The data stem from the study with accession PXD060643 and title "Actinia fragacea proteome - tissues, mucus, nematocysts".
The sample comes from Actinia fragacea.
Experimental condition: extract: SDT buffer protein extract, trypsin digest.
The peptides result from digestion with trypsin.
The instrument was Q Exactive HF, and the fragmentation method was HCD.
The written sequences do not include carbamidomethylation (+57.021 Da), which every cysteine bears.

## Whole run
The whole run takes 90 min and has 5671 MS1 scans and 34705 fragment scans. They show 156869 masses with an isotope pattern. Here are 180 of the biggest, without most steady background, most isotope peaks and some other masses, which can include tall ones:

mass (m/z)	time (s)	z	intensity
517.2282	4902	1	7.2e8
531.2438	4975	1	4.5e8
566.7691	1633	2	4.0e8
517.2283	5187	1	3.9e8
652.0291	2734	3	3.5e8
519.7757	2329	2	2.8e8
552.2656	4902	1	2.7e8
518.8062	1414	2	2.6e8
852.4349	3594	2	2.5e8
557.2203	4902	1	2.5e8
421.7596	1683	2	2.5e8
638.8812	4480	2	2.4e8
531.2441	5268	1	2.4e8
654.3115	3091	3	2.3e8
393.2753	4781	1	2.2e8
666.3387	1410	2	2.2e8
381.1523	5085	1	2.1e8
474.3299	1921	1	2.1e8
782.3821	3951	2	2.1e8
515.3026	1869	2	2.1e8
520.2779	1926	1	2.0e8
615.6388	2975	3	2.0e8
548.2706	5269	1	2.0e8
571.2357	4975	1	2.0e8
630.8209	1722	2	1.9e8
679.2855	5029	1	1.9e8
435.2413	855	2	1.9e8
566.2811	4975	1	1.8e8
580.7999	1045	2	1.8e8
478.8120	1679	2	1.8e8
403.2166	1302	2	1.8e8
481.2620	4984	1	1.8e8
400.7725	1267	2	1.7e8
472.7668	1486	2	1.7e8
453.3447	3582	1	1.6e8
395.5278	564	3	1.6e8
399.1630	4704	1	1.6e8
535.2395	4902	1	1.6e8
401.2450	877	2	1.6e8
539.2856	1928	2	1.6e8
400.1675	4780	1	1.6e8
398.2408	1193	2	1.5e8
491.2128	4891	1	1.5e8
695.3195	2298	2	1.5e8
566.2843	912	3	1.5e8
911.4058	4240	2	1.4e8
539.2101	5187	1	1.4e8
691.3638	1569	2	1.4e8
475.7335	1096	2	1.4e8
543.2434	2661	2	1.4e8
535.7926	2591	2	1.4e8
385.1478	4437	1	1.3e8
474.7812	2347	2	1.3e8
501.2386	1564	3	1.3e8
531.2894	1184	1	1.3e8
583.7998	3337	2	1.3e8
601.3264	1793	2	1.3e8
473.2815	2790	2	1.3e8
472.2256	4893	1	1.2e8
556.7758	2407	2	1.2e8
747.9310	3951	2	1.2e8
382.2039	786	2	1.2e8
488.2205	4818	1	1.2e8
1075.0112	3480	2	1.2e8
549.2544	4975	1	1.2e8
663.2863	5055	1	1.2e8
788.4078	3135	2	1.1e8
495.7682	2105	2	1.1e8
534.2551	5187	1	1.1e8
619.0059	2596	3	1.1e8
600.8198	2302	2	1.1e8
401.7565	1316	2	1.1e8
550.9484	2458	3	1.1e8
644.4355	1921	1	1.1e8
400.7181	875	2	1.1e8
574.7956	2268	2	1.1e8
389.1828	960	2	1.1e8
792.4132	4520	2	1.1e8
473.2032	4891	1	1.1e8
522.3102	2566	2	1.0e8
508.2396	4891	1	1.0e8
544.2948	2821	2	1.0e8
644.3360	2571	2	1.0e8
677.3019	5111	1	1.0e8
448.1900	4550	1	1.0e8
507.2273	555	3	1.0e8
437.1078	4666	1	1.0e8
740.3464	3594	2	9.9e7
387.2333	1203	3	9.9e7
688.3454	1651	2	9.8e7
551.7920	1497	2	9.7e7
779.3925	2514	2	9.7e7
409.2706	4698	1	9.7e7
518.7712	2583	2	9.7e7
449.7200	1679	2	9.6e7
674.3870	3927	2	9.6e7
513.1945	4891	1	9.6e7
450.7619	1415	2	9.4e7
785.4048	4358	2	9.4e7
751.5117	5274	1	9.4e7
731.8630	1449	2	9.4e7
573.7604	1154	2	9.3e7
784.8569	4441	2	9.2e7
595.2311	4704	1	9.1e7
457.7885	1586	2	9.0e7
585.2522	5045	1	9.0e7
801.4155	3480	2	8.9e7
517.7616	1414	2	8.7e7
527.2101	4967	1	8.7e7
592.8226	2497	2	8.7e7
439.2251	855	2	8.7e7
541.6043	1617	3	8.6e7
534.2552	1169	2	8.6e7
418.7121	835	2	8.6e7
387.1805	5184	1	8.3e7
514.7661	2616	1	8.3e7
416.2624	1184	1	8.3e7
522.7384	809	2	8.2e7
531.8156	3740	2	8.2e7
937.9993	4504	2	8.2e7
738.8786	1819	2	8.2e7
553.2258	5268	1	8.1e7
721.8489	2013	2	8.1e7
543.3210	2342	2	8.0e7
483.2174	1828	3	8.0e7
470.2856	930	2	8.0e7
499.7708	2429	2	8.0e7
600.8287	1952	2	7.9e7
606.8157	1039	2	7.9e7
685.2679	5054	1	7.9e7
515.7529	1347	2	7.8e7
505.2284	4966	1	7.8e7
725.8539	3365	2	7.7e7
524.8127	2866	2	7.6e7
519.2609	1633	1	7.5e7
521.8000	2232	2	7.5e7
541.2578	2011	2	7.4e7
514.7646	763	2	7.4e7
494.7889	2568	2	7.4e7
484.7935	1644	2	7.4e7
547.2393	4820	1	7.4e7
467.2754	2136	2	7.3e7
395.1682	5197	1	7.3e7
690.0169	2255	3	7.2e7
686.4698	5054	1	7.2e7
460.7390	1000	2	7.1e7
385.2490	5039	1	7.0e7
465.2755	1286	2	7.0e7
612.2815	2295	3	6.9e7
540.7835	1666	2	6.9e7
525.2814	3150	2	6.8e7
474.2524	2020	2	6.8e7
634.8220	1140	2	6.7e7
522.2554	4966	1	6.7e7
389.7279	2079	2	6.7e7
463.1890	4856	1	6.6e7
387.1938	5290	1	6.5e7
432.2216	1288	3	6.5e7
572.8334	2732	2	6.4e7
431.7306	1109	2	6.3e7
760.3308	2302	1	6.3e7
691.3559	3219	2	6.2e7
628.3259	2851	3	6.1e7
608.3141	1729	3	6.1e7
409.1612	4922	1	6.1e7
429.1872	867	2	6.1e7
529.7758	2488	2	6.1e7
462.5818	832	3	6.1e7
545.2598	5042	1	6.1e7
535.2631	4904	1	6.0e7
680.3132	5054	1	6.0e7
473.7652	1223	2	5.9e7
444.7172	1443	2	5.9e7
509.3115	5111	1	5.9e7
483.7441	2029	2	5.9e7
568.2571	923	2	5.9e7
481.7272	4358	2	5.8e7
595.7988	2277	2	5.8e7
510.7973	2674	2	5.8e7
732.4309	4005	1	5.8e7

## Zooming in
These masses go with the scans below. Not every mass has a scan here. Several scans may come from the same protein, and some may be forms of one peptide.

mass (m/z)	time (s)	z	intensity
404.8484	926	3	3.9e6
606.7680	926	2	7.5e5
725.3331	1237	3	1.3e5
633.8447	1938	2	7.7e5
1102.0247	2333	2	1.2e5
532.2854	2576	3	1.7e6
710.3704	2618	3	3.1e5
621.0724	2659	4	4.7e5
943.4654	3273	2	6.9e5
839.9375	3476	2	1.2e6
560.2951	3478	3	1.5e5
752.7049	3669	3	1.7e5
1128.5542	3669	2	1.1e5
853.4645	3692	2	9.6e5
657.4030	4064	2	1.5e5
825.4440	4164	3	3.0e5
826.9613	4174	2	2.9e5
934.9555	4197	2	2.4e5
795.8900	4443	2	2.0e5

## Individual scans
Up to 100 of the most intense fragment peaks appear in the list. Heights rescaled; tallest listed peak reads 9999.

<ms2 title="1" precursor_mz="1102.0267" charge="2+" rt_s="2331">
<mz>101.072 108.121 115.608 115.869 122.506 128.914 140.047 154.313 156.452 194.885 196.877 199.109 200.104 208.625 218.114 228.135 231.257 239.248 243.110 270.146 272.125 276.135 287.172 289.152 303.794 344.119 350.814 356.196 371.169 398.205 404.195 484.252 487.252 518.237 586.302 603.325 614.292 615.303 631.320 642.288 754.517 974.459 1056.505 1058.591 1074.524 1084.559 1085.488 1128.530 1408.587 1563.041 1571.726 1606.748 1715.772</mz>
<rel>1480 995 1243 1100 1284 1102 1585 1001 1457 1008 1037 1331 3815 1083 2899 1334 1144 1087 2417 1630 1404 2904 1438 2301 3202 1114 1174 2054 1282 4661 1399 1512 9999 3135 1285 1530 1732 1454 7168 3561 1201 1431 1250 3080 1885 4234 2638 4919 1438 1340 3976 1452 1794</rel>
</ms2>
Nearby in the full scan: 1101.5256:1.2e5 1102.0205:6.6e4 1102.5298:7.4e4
Top candidate: FQQNLPSGTTPSSQNQPTAQA with an M+1 precursor
Assignment confidence: 0.90
Source protein: Protein LSM14 homolog A-like (LOC116304728, A0A6P8ITX6, Actinia tenebrosa)
Annotation: y2+ (218.114) | y3+ (289.152) | y5+ (487.252) | y6+ (615.303) | y11+ (1128.530) | y16+ (1571.726) | b2+ (276.135) | b3+ (404.195) | b4+ (518.237) | b5+ (631.320) | b10+ (1074.524) | y2-H2O+ (200.104) | y3-NH3+ (272.125) | b5-NH3+ (614.292) | b10-H2O+ (1056.505) | a5+ (603.325) | int(TP) (199.109) | int(NL) (228.135) | int(QN) (243.110) | int(PTA) (270.146) | int(QNL) (356.196) | int(QQN) (371.169) | int(QPTA) (398.205) | int(QQNL) (484.252) | int(PSSQNQ) (642.288) | imm. Q (101.072)

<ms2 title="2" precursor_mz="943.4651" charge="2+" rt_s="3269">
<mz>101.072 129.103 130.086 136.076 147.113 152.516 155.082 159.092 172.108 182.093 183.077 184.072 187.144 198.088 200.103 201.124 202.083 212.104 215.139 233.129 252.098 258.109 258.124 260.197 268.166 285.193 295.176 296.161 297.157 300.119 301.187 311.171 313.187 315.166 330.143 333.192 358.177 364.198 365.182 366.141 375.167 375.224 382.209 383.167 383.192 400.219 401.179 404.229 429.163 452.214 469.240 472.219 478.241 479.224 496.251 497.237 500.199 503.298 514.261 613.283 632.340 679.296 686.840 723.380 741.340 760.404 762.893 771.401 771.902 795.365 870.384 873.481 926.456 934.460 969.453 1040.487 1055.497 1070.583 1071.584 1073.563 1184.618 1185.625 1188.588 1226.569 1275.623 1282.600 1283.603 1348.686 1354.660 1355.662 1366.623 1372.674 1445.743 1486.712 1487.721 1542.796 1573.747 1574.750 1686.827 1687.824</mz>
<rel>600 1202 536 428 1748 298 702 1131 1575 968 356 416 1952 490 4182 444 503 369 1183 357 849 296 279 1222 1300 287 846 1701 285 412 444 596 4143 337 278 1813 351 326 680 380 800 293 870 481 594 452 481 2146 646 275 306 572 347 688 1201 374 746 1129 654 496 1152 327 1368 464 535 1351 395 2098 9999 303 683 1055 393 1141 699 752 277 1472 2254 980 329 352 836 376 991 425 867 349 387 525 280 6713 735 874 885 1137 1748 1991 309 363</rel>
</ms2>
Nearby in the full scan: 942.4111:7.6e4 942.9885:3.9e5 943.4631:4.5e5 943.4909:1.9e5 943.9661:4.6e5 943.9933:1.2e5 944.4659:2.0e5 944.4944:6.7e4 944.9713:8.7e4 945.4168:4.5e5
Top candidate: QAISNPSDEALQEVAWK
Assignment confidence: 0.90
Source protein: Protein FAM49B-like (LOC116296881, A0A6P8I001, Actinia tenebrosa)
Annotation: y1+ (147.113) | y2+ (333.192) | y3+ (404.229) | y4+ (503.298) | y5+ (632.340) | y6+ (760.404) | y7+ (873.481) | y9+ (1073.563) | y10+ (1188.588) | y11+ (1275.623) | y12+ (1372.674) | y12++ (686.840) | y13+ (1486.712) | y14+ (1573.747) | y15+ (1686.827) | b2+ (200.103) | b3+ (313.187) | b4+ (400.219) | b5+ (514.261) | y1-H2O+ (129.103) | y1-NH3+ (130.086) | y12-H2O+ (1354.660) | b2-H2O+ (182.093) | b2-NH3+ (183.077) | b3-H2O+ (295.176) | b3-NH3+ (296.161) | b4-H2O+ (382.209) | b4-NH3+ (383.192) | b5-H2O+ (496.251) | b5-NH3+ (497.237) | b8-H2O+ (795.365) | b13-NH3+ (1366.623) | a1+ (101.072) | a2+ (172.108) | a3+ (285.193) | prec-H2O++ (934.460) | int(SN-H2O) (184.072) | int(IS) (201.124) | int(SN) (202.083) | int(NP) (212.104) | int(QE) (258.109) | int(AW) (258.124) | int(ISN-H2O) (297.157) | int(PSD) (300.119) | int(ISN) (315.166) | int(PSDE) (429.163) | int(PSDEA) (500.199) | int(PSDEAL) (613.283) | imm. W (159.092) | y12-H2O+ M+1 (1355.662) | y13+ M+1 (1487.721) | y14+ M+1 (1574.750) | y15+ M+1 (1687.824)

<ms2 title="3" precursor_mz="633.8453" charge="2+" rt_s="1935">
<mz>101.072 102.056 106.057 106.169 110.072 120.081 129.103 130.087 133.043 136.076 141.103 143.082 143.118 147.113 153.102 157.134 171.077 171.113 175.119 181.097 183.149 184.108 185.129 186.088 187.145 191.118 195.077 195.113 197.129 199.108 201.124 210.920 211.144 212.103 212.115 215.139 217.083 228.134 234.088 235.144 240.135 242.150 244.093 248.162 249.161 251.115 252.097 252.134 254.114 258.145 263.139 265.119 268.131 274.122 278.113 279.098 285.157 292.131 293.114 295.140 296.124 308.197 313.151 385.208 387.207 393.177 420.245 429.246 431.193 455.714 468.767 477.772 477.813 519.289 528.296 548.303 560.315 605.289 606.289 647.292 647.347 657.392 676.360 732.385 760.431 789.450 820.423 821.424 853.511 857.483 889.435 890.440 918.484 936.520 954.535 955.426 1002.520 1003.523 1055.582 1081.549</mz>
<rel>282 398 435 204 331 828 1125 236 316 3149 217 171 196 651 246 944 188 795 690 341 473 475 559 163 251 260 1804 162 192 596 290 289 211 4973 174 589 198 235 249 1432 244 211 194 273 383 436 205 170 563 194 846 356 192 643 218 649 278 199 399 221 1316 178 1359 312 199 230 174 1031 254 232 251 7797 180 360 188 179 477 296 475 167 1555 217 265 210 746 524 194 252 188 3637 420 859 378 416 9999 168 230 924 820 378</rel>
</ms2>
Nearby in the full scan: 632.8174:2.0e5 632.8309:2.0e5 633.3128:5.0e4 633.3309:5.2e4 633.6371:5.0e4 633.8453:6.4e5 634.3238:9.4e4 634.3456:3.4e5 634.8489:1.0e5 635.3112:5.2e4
Top candidate: NPTPPISGAGLSR
Assignment confidence: 0.99
Source protein: Protein LSM14 homolog A-like (LOC116304728, A0A6P8ITX6, Actinia tenebrosa)
Annotation: y1+ (175.119) | y6+ (560.315) | y7+ (647.347) | y8+ (760.431) | y9+ (857.483) | y9++ (429.246) | y10+ (954.535) | y10++ (477.772) | y11+ (1055.582) | y11++ (528.296) | b2+ (212.103) | b3+ (313.151) | y10-H2O+ (936.520) | y10-H2O++ (468.767) | y11-H2O++ (519.289) | b2-NH3+ (195.077) | b3-H2O+ (295.140) | b3-NH3+ (296.124) | b4-NH3+ (393.177) | a2+ (184.108) | a3+ (285.157) | int(GL-CO) (143.118) | int(GL) (171.113) | int(PT-H2O) (181.097) | int(PI-CO) (183.149) | int(GAG) (186.088) | int(PP) (195.113) | int(PT) (199.108) | int(IS) (201.124) | int(PI) (211.144) | int(ISG-H2O) (240.135) | int(AGL) (242.150) | int(ISG) (258.145) | int(PPI) (308.197)

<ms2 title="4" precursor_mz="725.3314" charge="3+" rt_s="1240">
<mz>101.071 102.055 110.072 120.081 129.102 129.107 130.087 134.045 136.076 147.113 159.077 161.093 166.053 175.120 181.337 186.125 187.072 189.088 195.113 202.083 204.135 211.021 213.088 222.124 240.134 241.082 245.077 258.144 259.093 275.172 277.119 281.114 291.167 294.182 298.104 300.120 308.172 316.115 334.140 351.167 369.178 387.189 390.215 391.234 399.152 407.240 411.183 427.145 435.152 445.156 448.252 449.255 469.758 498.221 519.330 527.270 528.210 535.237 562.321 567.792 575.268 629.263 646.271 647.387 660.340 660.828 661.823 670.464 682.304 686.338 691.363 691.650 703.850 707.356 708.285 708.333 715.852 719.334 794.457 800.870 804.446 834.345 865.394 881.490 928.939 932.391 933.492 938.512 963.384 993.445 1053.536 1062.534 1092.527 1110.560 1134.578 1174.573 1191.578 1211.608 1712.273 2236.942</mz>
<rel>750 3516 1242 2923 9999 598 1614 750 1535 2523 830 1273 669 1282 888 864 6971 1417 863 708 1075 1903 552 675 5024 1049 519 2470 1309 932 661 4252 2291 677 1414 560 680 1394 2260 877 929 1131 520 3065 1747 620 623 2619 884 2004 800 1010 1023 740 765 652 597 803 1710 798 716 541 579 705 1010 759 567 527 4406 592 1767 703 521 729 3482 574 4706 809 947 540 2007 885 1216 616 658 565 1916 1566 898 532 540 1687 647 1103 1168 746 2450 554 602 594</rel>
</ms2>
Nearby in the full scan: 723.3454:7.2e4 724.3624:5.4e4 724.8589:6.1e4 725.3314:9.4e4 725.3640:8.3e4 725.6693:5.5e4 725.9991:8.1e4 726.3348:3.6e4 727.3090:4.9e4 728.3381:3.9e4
Top candidate: TSEKEGSDETGDGSFQKPFK
Assignment confidence: 0.99
Source protein: Asparagine--tRNA ligase, cytoplasmic (LOC116293898, A0A6P8HQ84, Actinia tenebrosa)
Annotation: y1+ (147.113) | y2+ (294.182) | y3+ (391.234) | y4+ (519.330) | y5+ (647.387) | y6+ (794.457) | y7+ (881.490) | y8+ (938.512) | y8++ (469.758) | y9+ (1053.536) | y9++ (527.270) | y10+ (1110.560) | y11+ (1211.608) | y17++ (928.939) | y19+++ (691.650) | b2+ (189.088) | b5+ (575.268) | b8+ (834.345) | b9+ (963.384) | y1-H2O+ (129.102) | y1-NH3+ (130.087) | y12-H2O++ (661.823) | b3-H2O+ (300.120) | b18-NH3++ (932.391) | a2+ (161.093) | int(EKE-H2O) (369.178) | int(EKE) (387.189) | imm. Q (101.071) | imm. E (102.055) | imm. F (120.081)

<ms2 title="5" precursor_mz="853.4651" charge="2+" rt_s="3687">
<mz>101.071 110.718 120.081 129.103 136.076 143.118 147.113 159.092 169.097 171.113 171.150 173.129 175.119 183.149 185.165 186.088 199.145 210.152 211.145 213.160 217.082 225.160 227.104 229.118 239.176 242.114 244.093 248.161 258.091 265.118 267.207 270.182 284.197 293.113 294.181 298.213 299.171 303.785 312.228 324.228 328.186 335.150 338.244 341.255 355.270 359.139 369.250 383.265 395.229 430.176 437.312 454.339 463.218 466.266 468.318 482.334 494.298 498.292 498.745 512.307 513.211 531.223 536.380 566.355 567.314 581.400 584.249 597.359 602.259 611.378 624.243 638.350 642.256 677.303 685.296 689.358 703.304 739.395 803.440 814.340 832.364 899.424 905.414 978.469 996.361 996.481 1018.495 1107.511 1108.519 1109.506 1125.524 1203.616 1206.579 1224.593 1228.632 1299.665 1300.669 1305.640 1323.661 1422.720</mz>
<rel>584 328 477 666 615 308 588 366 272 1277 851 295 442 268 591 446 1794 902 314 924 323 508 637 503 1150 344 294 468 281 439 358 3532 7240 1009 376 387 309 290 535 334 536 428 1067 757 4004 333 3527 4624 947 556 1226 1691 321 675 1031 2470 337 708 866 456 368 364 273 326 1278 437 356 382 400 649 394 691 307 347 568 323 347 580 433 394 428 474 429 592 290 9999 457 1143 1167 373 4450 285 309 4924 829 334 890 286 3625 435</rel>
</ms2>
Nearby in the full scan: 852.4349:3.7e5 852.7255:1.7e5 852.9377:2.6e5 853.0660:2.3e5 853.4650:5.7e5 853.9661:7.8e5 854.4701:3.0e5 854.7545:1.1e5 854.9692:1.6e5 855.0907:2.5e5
Top candidate: LGLVVVEPCTATATFK
Assignment confidence: 0.99
Source protein: Uncharacterized protein ZK1073.1-like (LOC116302426, A0A6P8IKT5, Actinia tenebrosa)
Annotation: y1+ (147.113) | y2+ (294.181) | y3+ (395.229) | y4+ (466.266) | y5+ (567.314) | y6+ (638.350) | y7+ (739.395) | y8+ (899.424) | y9+ (996.481) | y9++ (498.745) | y10+ (1125.524) | y11+ (1224.593) | y12+ (1323.661) | y13+ (1422.720) | b2+ (171.113) | b3+ (284.197) | b4+ (383.265) | b5+ (482.334) | b6+ (581.400) | y1-H2O+ (129.103) | y9-H2O+ (978.469) | y10-H2O+ (1107.511) | y11-H2O+ (1206.579) | y12-H2O+ (1305.640) | a2+ (143.118) | a4+ (355.270) | a5+ (454.339) | int(VV-CO) (171.150) | int(LV-CO) (185.165) | int(VV) (199.145) | int(LV) (213.160) | int(EP) (227.104) | int(VE) (229.118) | int(PC) (258.091) | int(GLV) (270.182) | int(VVV) (298.213) | int(LVV) (312.228) | int(VVE) (328.186) | int(PCT) (359.139) | int(GLVV) (369.250) | int(PCTA) (430.176) | int(PCTAT) (531.223) | int(PCTATA) (602.259) | imm. F (120.081) | y10-H2O+ M+1 (1108.519)

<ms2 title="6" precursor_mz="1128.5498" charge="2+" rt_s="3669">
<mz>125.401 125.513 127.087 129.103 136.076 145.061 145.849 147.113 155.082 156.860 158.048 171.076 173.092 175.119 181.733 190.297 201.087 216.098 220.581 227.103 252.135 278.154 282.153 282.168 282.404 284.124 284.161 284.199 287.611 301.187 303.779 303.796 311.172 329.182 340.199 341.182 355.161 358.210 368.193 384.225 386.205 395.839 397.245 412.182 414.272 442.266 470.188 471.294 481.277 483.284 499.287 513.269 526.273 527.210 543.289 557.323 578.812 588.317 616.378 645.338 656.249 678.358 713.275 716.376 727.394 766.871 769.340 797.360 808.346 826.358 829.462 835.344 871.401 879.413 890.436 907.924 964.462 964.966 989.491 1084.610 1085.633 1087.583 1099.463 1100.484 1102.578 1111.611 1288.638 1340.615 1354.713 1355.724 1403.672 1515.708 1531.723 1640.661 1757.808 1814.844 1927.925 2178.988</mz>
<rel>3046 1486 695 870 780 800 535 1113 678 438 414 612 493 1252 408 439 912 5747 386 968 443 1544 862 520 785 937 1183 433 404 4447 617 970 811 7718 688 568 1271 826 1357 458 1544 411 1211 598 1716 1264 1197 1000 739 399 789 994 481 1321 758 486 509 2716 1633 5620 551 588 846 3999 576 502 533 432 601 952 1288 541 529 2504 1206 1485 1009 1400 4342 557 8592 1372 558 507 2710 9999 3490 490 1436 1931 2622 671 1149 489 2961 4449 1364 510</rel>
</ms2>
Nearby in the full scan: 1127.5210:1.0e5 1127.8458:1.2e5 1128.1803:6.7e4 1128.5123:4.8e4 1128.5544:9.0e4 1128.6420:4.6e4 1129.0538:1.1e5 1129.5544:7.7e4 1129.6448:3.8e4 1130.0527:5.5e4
Top candidate: SGAILGPEQDGEICIAGPNVMK
Assignment confidence: 0.90
Source protein: Luciferin 4-monooxygenase (LOC116301269, A0A6P8IHL6, Actinia tenebrosa)
Annotation: y1+ (147.113) | y2+ (278.154) | y5+ (588.317) | y6+ (645.338) | y7+ (716.376) | y8+ (829.462) | y9+ (989.491) | y10+ (1102.578) | y12+ (1288.638) | y13+ (1403.672) | y14+ (1531.723) | y16+ (1757.808) | y16++ (879.413) | y17+ (1814.844) | y17++ (907.924) | y18+ (1927.925) | y18++ (964.462) | b2+ (145.061) | b3+ (216.098) | b4+ (329.182) | b5+ (442.266) | b6+ (499.287) | y1-H2O+ (129.103) | b4-H2O+ (311.172) | b6-H2O+ (481.277) | a4+ (301.187) | a5+ (414.272) | a6+ (471.294) | int(GP-CO) (127.087) | int(GP) (155.082) | int(PE) (227.103) | int(GPE) (284.124) | int(ILG) (284.199) | int(PEQ) (355.161) | int(GPNV) (368.193) | int(GPEQ) (412.182) | int(PEQD) (470.188) | int(PEQDG) (527.210) | int(PEQDGE) (656.249) | y18++ M+1 (964.966)

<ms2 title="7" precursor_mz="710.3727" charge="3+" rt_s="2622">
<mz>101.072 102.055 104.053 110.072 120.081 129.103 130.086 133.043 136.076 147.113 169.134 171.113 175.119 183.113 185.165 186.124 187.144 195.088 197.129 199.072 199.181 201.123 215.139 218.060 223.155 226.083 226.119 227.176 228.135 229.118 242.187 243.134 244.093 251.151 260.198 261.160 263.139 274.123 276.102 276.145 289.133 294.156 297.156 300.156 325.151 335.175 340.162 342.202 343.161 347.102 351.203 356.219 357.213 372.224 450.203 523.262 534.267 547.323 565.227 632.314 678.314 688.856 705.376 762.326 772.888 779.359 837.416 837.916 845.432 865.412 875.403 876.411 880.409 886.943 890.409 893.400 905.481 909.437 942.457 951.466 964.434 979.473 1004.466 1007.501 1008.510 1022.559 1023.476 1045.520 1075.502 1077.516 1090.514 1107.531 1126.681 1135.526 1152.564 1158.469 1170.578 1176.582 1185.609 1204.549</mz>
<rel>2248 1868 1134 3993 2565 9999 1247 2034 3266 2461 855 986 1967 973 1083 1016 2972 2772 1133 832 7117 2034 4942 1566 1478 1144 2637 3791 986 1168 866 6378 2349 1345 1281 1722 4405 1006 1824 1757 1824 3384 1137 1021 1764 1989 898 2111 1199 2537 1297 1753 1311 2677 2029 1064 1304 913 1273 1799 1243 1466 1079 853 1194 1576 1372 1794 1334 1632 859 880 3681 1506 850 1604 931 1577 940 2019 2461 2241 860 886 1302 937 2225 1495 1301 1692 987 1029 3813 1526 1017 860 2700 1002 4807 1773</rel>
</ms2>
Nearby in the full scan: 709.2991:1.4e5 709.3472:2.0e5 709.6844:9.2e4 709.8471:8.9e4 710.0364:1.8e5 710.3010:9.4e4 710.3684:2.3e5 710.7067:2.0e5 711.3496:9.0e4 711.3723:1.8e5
Top candidate: ENVLKPQNVQVTTLDN(deam)GMK
Assignment confidence: 0.99
Source protein: Cytochrome b-c1 complex subunit 2, mitochondrial-like (LOC116297235, A0A6P8I9F6, Actinia tenebrosa)
Annotation: y1+ (147.113) | y3+ (335.175) | y4+ (450.203) | y5+ (565.227) | y6+ (678.314) | y7+ (779.359) | y8+ (880.409) | y9+ (979.473) | y10+ (1107.531) | b2+ (244.093) | b3+ (343.161) | b9+ (1022.559) | y1-H2O+ (129.103) | y1-NH3+ (130.086) | y7-NH3+ (762.326) | y10-NH3+ (1090.514) | b2-H2O+ (226.083) | b3-H2O+ (325.151) | b8-H2O+ (905.481) | a1+ (102.055) | imm. Q (101.072) | imm. M (104.053)

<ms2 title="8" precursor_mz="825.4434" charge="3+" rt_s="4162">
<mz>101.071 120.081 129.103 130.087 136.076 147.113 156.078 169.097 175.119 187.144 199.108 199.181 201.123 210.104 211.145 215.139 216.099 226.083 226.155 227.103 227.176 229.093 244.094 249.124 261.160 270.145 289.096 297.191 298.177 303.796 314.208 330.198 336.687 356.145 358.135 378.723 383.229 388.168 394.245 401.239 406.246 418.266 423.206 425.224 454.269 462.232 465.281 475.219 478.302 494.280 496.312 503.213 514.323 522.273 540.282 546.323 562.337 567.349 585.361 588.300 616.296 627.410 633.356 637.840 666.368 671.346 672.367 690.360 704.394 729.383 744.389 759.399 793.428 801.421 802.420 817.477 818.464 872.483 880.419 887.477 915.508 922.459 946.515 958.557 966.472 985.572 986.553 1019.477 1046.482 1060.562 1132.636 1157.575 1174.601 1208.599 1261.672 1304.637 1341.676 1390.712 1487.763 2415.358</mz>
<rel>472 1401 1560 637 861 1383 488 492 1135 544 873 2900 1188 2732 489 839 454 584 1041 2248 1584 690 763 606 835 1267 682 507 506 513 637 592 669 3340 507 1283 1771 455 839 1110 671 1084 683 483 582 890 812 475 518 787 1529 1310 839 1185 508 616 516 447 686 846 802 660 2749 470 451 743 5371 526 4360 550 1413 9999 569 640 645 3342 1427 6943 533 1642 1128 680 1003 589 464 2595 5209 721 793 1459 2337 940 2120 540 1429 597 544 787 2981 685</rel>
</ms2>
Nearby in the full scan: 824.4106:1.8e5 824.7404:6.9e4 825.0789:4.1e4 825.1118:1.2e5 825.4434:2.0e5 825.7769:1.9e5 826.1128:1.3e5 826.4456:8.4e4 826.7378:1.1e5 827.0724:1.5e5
Top candidate: APKPAPPPMVPEEFLISPITGER with an M+1 precursor
Assignment confidence: 0.99
Source protein: Splicing factor 3A subunit 1 (LOC116294800, A0A6P8HPL6, Actinia tenebrosa)
Annotation: y1+ (175.119) | y4+ (462.232) | y6+ (672.367) | y6++ (336.687) | y7+ (759.399) | y8+ (872.483) | y9+ (985.572) | y10+ (1132.636) | y11+ (1261.672) | y12+ (1390.712) | y13+ (1487.763) | y13++ (744.389) | b2+ (169.097) | b3+ (297.191) | b4+ (394.245) | b5+ (465.281) | b6+ (562.337) | b7++ (330.198) | b8++ (378.723) | b9+ (887.477) | b10+ (986.553) | b13+ (1341.676) | b13++ (671.346) | b15++ (801.421) | a10+ (958.557) | int(IT-CO) (187.144) | int(PE-CO) (199.108) | int(LI-CO) (199.181) | int(IS) (201.123) | int(PI) (211.145) | int(IT) (215.139) | int(PK) (226.155) | int(PE) (227.103) | int(LI) (227.176) | int(FL) (261.160) | int(ISP) (298.177) | int(LIS) (314.208) | int(PEE) (356.145) | int(PPPM) (423.206) | int(PPMV) (425.224) | int(PEEF) (503.213) | int(PPPMV) (522.273) | int(PEEFL) (616.296) | int(PEEFLI) (729.383) | imm. F (120.081)

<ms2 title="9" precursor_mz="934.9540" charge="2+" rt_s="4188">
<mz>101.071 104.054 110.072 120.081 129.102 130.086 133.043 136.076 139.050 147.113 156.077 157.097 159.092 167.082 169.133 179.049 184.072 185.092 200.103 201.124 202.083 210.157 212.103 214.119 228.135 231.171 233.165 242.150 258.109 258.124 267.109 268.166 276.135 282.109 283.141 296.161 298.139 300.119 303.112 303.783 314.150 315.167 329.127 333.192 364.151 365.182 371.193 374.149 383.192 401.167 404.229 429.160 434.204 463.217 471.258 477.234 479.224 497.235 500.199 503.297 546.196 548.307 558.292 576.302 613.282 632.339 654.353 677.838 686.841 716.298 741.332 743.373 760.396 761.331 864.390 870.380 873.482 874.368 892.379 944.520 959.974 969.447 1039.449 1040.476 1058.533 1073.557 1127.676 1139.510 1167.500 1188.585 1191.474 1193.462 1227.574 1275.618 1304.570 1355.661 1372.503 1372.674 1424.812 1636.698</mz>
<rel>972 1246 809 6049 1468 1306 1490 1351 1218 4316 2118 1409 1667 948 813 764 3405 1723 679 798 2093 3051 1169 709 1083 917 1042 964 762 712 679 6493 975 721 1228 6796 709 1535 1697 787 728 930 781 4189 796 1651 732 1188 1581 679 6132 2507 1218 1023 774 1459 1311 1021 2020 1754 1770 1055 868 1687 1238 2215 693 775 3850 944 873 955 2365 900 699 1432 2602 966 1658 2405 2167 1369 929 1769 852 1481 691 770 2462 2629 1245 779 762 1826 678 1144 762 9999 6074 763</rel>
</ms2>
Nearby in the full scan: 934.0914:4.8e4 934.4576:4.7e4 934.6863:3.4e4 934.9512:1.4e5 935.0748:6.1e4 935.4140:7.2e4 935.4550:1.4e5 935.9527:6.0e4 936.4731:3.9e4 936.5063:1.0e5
Relative to scan 2, the neutral mass is about 17.02 Da lighter. Recurring here: that scan's y5+, y6+, y7+, y9+, y10+, y11+, y12+ and y12++. Shifted by that mass: that scan's b3+ to 296.161, b4+ to 383.192, b5+ to 497.235.
Top candidate: (pyro)-QAISNPSDEALQEVAWK
Assignment confidence: 0.99
Source protein: Protein FAM49B-like (LOC116296881, A0A6P8I001, Actinia tenebrosa)
Annotation: y1+ (147.113) | y2+ (333.192) | y3+ (404.229) | y4+ (503.297) | y5+ (632.339) | y6+ (760.396) | y7+ (873.482) | y8+ (944.520) | y9+ (1073.557) | y10+ (1188.585) | y11+ (1275.618) | y12+ (1372.674) | y12++ (686.841) | b3+ (296.161) | b4+ (383.192) | b5+ (497.235) | y1-H2O+ (129.102) | y1-NH3+ (130.086) | y6-NH3+ (743.373) | y12-H2O++ (677.838) | b4-H2O+ (365.182) | b5-H2O+ (479.224) | a3+ (268.166) | int(PS-CO) (157.097) | int(PS-H2O) (167.082) | int(SN-H2O) (184.072) | int(PS) (185.092) | int(IS) (201.124) | int(SN) (202.083) | int(NP) (212.103) | int(LQ) (242.150) | int(QE) (258.109) | int(AW) (258.124) | int(PSD-H2O) (282.109) | int(PSD) (300.119) | int(ISN) (315.167) | int(LQE) (371.193) | int(PSDE) (429.160) | int(PSDEA) (500.199) | int(PSDEAL) (613.282) | imm. Q (101.071) | imm. W (159.092)

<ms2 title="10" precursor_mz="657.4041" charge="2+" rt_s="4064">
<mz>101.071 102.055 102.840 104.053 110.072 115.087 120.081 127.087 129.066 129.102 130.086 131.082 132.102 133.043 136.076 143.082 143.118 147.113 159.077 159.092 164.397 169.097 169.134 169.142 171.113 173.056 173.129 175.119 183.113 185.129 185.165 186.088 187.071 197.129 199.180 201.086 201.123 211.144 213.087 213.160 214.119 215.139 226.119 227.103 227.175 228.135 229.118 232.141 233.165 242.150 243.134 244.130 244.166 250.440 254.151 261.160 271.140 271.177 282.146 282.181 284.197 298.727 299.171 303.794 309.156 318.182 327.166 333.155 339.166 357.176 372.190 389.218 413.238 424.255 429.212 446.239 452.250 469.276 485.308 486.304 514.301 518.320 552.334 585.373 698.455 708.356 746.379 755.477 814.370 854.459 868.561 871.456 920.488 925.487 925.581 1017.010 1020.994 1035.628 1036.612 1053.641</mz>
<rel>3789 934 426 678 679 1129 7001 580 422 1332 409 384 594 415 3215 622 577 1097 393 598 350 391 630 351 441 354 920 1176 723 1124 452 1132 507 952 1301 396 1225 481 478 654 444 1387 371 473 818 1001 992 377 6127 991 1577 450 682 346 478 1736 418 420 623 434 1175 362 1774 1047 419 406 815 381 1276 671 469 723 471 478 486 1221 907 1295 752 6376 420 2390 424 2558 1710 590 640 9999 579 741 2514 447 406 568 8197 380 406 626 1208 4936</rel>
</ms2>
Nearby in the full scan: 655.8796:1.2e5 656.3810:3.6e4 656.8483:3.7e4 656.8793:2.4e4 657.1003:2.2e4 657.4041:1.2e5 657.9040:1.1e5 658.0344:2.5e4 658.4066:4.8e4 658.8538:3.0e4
Top candidate: FIQGLGLVPTLR
Assignment confidence: 0.99
Source protein: Uncharacterized protein ZK1073.1-like (LOC116302426, A0A6P8IKT5, Actinia tenebrosa)
Annotation: y1+ (175.119) | y4+ (486.304) | y5+ (585.373) | y6+ (698.455) | y7+ (755.477) | y8+ (868.561) | y9+ (925.581) | y10+ (1053.641) | b2+ (261.160) | b3+ (389.218) | b4+ (446.239) | y2-NH3+ (271.177) | y4-NH3+ (469.276) | y10-H2O+ (1035.628) | y10-NH3+ (1036.612) | y10-H2O++ (518.320) | b3-NH3+ (372.190) | b4-NH3+ (429.212) | a2+ (233.165) | int(GL-CO) (143.118) | int(VP-CO) (169.134) | int(GL) (171.113) | int(LV-CO) (185.165) | int(QG) (186.088) | int(VP) (197.129) | int(LV) (213.160) | int(TL) (215.139) | int(GLG) (228.135) | int(IQ) (242.150) | int(LGL) (284.197) | int(IQG) (299.171) | imm. Q (101.071) | imm. F (120.081)

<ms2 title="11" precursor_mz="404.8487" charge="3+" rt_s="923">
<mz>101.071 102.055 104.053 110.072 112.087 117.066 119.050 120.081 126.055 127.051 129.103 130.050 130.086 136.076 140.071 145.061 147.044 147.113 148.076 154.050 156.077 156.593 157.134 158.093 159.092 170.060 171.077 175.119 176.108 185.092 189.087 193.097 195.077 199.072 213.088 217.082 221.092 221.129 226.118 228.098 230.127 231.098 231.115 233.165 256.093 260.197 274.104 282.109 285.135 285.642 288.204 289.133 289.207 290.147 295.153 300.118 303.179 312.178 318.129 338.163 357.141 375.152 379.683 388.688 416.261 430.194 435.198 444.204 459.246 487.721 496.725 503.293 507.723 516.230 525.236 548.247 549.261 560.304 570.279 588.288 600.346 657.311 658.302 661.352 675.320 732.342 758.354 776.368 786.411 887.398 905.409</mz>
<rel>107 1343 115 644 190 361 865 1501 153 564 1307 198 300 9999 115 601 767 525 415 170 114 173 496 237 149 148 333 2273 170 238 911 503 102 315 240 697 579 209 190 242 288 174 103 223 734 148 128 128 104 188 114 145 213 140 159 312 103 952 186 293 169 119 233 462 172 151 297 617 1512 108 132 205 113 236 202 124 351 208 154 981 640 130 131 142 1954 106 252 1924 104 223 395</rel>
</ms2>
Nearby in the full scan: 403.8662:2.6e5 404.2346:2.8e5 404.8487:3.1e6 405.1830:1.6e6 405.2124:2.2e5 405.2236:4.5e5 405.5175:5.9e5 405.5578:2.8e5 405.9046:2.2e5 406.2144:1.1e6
Top candidate: YGSETSEFHR
Assignment confidence: 0.99
Source protein: Heat shock protein homolog (LOC116303828, A0A6P8ISI5, Actinia tenebrosa)
Annotation: y1+ (175.119) | y2+ (312.178) | y2++ (156.593) | y3+ (459.246) | y3++ (230.127) | y4+ (588.288) | y5+ (675.320) | y5++ (338.163) | y6+ (776.368) | y6++ (388.688) | y7+ (905.409) | y8++ (496.725) | y9++ (525.236) | b2+ (221.092) | y1-NH3+ (158.093) | y2-NH3+ (295.153) | y4-H2O+ (570.279) | y4-H2O++ (285.642) | y5-H2O+ (657.311) | y6-H2O+ (758.354) | y6-H2O++ (379.683) | y7-H2O+ (887.398) | y7-H2O++ (444.204) | y8-H2O++ (487.721) | y9-H2O++ (516.230) | a2+ (193.097) | int(GS-CO) (117.066) | int(GS-H2O) (127.051) | int(GS) (145.061) | int(TS-H2O) (171.077) | int(TS) (189.087) | int(SE-H2O) (199.072) | int(ET-H2O) (213.088) | int(SE) (217.082) | int(ET) (231.098) | int(GSE-H2O) (256.093) | int(GSE) (274.104) | int(FH) (285.135) | int(SET-H2O) (300.118) | int(SET) (318.129) | int(GSET) (375.152) | imm. E (102.055) | imm. H (110.072) | imm. R-NH3 (112.087) | imm. F (120.081) | imm. Y (136.076)

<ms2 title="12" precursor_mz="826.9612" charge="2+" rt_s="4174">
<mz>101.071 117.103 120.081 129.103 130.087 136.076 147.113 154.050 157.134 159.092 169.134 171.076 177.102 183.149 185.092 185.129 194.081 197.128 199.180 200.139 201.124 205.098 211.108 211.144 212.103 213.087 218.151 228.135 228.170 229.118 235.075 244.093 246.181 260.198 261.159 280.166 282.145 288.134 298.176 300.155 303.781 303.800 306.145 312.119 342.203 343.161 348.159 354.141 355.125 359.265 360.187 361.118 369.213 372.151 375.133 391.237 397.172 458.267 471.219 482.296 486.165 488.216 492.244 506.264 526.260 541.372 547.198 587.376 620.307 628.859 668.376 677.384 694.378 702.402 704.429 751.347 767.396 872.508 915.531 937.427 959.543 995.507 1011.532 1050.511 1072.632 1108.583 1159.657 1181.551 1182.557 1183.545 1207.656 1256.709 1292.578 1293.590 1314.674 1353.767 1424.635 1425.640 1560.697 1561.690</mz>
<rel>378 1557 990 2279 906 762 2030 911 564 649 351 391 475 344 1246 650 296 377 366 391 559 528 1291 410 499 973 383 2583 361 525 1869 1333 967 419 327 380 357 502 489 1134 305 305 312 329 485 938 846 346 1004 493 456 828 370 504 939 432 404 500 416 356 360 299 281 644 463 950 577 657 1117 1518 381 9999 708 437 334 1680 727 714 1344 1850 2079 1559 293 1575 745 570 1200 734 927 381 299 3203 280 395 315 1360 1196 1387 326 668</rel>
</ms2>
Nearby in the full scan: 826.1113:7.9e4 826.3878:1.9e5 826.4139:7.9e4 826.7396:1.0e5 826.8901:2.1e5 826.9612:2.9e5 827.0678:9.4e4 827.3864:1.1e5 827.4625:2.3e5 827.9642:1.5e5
Top candidate: IADPPSISGLDLDIVK
Assignment confidence: 0.99
Source protein: Splicing factor 3A subunit 1 (LOC116294800, A0A6P8HPL6, Actinia tenebrosa)
Annotation: y1+ (147.113) | y2+ (246.181) | y3+ (359.265) | y5+ (587.376) | y6+ (702.402) | y8+ (872.508) | y9+ (959.543) | y10+ (1072.632) | y11+ (1159.657) | y12+ (1256.709) | y12++ (628.859) | y13+ (1353.767) | y13++ (677.384) | b2+ (185.129) | b3+ (300.155) | b7+ (694.378) | y1-H2O+ (129.103) | y1-NH3+ (130.087) | y2-H2O+ (228.170) | y13-H2O++ (668.376) | b3-H2O+ (282.145) | a2+ (157.134) | int(PSI-H2O) (280.166) | int(PSI) (298.176) | int(LDL) (342.203) | int(DPPS) (397.172)

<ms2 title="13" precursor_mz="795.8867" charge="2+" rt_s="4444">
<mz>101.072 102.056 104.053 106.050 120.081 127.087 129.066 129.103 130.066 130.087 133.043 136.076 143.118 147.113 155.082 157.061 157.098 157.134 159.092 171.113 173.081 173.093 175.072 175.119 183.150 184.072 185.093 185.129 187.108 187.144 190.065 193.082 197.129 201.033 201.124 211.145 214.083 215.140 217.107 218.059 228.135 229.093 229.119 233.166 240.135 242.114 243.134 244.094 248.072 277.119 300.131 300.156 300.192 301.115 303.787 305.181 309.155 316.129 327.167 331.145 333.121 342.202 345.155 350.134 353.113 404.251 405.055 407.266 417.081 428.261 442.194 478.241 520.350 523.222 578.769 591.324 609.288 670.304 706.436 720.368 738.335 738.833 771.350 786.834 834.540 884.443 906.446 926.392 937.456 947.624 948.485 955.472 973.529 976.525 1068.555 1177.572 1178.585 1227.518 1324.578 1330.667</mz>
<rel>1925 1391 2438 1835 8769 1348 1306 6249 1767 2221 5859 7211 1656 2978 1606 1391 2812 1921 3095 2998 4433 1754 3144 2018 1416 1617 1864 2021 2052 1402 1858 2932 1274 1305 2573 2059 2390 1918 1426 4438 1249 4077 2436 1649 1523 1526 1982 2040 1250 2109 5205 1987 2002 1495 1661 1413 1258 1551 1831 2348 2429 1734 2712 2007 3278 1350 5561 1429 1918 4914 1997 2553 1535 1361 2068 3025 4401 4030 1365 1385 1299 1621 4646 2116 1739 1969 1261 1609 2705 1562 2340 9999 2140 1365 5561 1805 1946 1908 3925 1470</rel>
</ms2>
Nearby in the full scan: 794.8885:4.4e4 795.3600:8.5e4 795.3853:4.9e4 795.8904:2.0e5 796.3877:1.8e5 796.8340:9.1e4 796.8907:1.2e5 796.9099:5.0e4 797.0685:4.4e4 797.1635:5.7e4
Top candidate: TPTQDLDIALLGCSS
Assignment confidence: 0.99
Source protein: Heat shock protein homolog (LOC116303828, A0A6P8ISI5, Actinia tenebrosa)
Annotation: y1+ (106.050) | y2+ (193.082) | y3+ (353.113) | y5+ (523.222) | b3+ (300.156) | b7+ (771.350) | b8+ (884.443) | b9+ (955.472) | b10+ (1068.555) | y2-H2O+ (175.072) | b9-H2O+ (937.456) | a2+ (171.113) | imm. Q (101.072) | imm. C(cam) (133.043)

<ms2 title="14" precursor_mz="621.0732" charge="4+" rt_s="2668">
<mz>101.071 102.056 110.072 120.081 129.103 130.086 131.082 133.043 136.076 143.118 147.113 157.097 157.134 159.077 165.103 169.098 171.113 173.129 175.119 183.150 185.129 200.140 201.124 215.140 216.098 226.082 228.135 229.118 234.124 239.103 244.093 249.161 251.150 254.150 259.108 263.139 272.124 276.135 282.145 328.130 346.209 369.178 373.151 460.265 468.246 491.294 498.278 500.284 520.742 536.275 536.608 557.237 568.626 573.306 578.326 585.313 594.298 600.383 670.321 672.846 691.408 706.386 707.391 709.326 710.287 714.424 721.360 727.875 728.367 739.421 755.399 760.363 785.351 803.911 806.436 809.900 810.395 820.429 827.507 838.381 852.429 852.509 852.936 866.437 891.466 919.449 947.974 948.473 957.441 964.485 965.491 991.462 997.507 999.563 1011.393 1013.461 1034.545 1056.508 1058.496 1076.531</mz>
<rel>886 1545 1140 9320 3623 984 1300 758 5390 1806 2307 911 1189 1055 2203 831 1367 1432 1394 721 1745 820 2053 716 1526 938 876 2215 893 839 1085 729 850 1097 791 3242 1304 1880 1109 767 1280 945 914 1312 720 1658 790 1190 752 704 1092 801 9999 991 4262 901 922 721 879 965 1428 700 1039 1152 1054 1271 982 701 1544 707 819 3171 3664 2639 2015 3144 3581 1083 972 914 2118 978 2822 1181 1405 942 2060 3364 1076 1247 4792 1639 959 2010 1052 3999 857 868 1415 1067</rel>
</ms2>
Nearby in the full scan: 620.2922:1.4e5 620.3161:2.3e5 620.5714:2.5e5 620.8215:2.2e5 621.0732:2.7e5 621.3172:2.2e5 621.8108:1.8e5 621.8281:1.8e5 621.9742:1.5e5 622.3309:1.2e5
Top candidate: VGDLTVYIVGEEQKSEDKENVK with an M+2 precursor
Assignment confidence: 0.90
Source protein: Uncharacterized protein ZK1073.1-like (LOC116302426, A0A6P8IKT5, Actinia tenebrosa)
Annotation: y1+ (147.113) | y13++ (760.363) | y14++ (809.900) | y15++ (866.437) | y16++ (947.974) | y17++ (997.507) | b2+ (157.097) | b3+ (272.124) | y1-NH3+ (130.086) | y10-NH3++ (594.298) | b5-H2O+ (468.246) | a2+ (129.103) | imm. Q (101.071) | imm. E (102.056) | imm. Y (136.076) | y14++ M+1 (810.395) | y16++ M+1 (948.473)

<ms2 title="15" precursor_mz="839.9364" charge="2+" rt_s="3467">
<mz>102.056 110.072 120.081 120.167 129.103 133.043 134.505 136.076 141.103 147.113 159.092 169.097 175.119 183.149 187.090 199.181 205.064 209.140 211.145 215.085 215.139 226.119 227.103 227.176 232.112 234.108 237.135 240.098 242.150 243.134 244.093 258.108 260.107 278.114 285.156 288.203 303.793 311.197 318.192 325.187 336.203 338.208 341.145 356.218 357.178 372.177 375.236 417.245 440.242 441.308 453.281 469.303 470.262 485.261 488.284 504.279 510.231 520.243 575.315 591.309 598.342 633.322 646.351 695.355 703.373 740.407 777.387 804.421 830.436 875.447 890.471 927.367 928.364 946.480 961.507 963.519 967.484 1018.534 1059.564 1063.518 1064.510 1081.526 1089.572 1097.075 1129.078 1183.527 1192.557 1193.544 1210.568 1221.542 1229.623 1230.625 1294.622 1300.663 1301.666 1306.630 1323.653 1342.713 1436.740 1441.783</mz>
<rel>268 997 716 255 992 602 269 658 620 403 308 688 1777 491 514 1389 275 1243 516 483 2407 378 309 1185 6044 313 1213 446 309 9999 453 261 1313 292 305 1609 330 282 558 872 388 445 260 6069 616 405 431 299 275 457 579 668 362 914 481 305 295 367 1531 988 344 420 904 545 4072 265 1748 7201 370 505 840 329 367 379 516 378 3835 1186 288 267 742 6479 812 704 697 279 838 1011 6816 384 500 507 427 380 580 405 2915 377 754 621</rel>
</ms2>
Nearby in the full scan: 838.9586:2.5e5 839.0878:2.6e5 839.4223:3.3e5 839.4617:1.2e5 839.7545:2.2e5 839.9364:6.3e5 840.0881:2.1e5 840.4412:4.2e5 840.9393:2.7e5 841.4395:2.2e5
Top candidate: LELLENYTGASAEIR
Assignment confidence: 0.99
Source protein: Protein FAM49B-like (LOC116296881, A0A6P8I001, Actinia tenebrosa)
Annotation: y1+ (175.119) | y2+ (288.203) | y3+ (417.245) | y4+ (488.284) | y5+ (575.315) | y6+ (646.351) | y7+ (703.373) | y8+ (804.421) | y9+ (967.484) | y10+ (1081.526) | y11+ (1210.568) | y12+ (1323.653) | y13+ (1436.740) | b2+ (243.134) | b3+ (356.218) | b4+ (469.303) | b5+ (598.342) | b7+ (875.447) | y10-H2O+ (1063.518) | y10-NH3+ (1064.510) | y11-H2O+ (1192.557) | y11-NH3+ (1193.544) | y12-NH3+ (1306.630) | b3-H2O+ (338.208) | b6-NH3+ (695.355) | a2+ (215.139) | a4+ (441.308) | int(LL-CO) (199.181) | int(LL) (227.176) | int(EN) (244.093) | int(NY) (278.114) | int(LEN) (357.178) | int(LLEN) (470.262) | int(ELLE) (485.261) | int(LENY) (520.243) | imm. E (102.056) | imm. Y (136.076)

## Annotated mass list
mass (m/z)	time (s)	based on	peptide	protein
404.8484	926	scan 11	YGSETSEFHR	Heat shock protein homolog (A0A6P8ISI5)
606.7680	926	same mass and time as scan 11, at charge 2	YGSETSEFHR	Heat shock protein homolog (A0A6P8ISI5)
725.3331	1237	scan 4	TSEKEGSDETGDGSFQKPFK	Asparagine--tRNA ligase, cytoplasmic (A0A6P8HQ84)
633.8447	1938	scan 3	NPTPPISGAGLSR	Protein LSM14 homolog A-like (A0A6P8ITX6)
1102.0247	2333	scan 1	FQQNLPSGTTPSSQNQPTAQA with an M+1 precursor	Protein LSM14 homolog A-like (A0A6P8ITX6)
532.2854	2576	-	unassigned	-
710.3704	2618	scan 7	ENVLKPQNVQVTTLDN(deam)GMK	Cytochrome b-c1 complex subunit 2, mitochondrial-like (A0A6P8I9F6)
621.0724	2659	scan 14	VGDLTVYIVGEEQKSEDKENVK with an M+2 precursor	Uncharacterized protein ZK1073.1-like (A0A6P8IKT5)
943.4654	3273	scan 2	QAISNPSDEALQEVAWK	Protein FAM49B-like (A0A6P8I001)
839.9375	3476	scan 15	LELLENYTGASAEIR	Protein FAM49B-like (A0A6P8I001)
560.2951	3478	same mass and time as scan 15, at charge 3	LELLENYTGASAEIR	Protein FAM49B-like (A0A6P8I001)
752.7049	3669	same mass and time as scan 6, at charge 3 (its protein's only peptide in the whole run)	SGAILGPEQDGEICIAGPNVMK	Luciferin 4-monooxygenase (A0A6P8IHL6) (rests on one peptide)
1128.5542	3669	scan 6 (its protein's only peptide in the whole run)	SGAILGPEQDGEICIAGPNVMK	Luciferin 4-monooxygenase (A0A6P8IHL6) (rests on one peptide)
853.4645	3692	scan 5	LGLVVVEPCTATATFK	Uncharacterized protein ZK1073.1-like (A0A6P8IKT5)
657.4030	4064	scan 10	FIQGLGLVPTLR	Uncharacterized protein ZK1073.1-like (A0A6P8IKT5)
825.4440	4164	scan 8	APKPAPPPMVPEEFLISPITGER with an M+1 precursor	Splicing factor 3A subunit 1 (A0A6P8HPL6)
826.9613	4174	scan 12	IADPPSISGLDLDIVK	Splicing factor 3A subunit 1 (A0A6P8HPL6)
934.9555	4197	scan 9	(pyro)-QAISNPSDEALQEVAWK	Protein FAM49B-like (A0A6P8I001)
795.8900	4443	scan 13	TPTQDLDIALLGCSS	Heat shock protein homolog (A0A6P8ISI5)

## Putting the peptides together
- Scans 1 and 3: 2 peptides of Protein LSM14 homolog A-like (LOC116304728, A0A6P8ITX6, Actinia tenebrosa). These scans cover residues 164-176 and 436-456 of its 456 residues.
- Scans 2, 9 and 15: 2 peptides of Protein FAM49B-like (LOC116296881, A0A6P8I001, Actinia tenebrosa). These scans cover residues 51-82 of its 324 residues.
- Scans 5, 10 and 14: 3 peptides of Uncharacterized protein ZK1073.1-like (LOC116302426, A0A6P8IKT5, Actinia tenebrosa). These scans cover residues 14-35, 141-156 and 301-312 of its 334 residues.
- Scans 8 and 12: 2 peptides of Splicing factor 3A subunit 1 (LOC116294800, A0A6P8HPL6, Actinia tenebrosa). These scans cover residues 130-145 and 371-393 of its 754 residues.
- Scans 11 and 13: 2 peptides of Heat shock protein homolog (LOC116303828, A0A6P8ISI5, Actinia tenebrosa). These scans cover residues 42-51 and 81-95 of its 196 residues.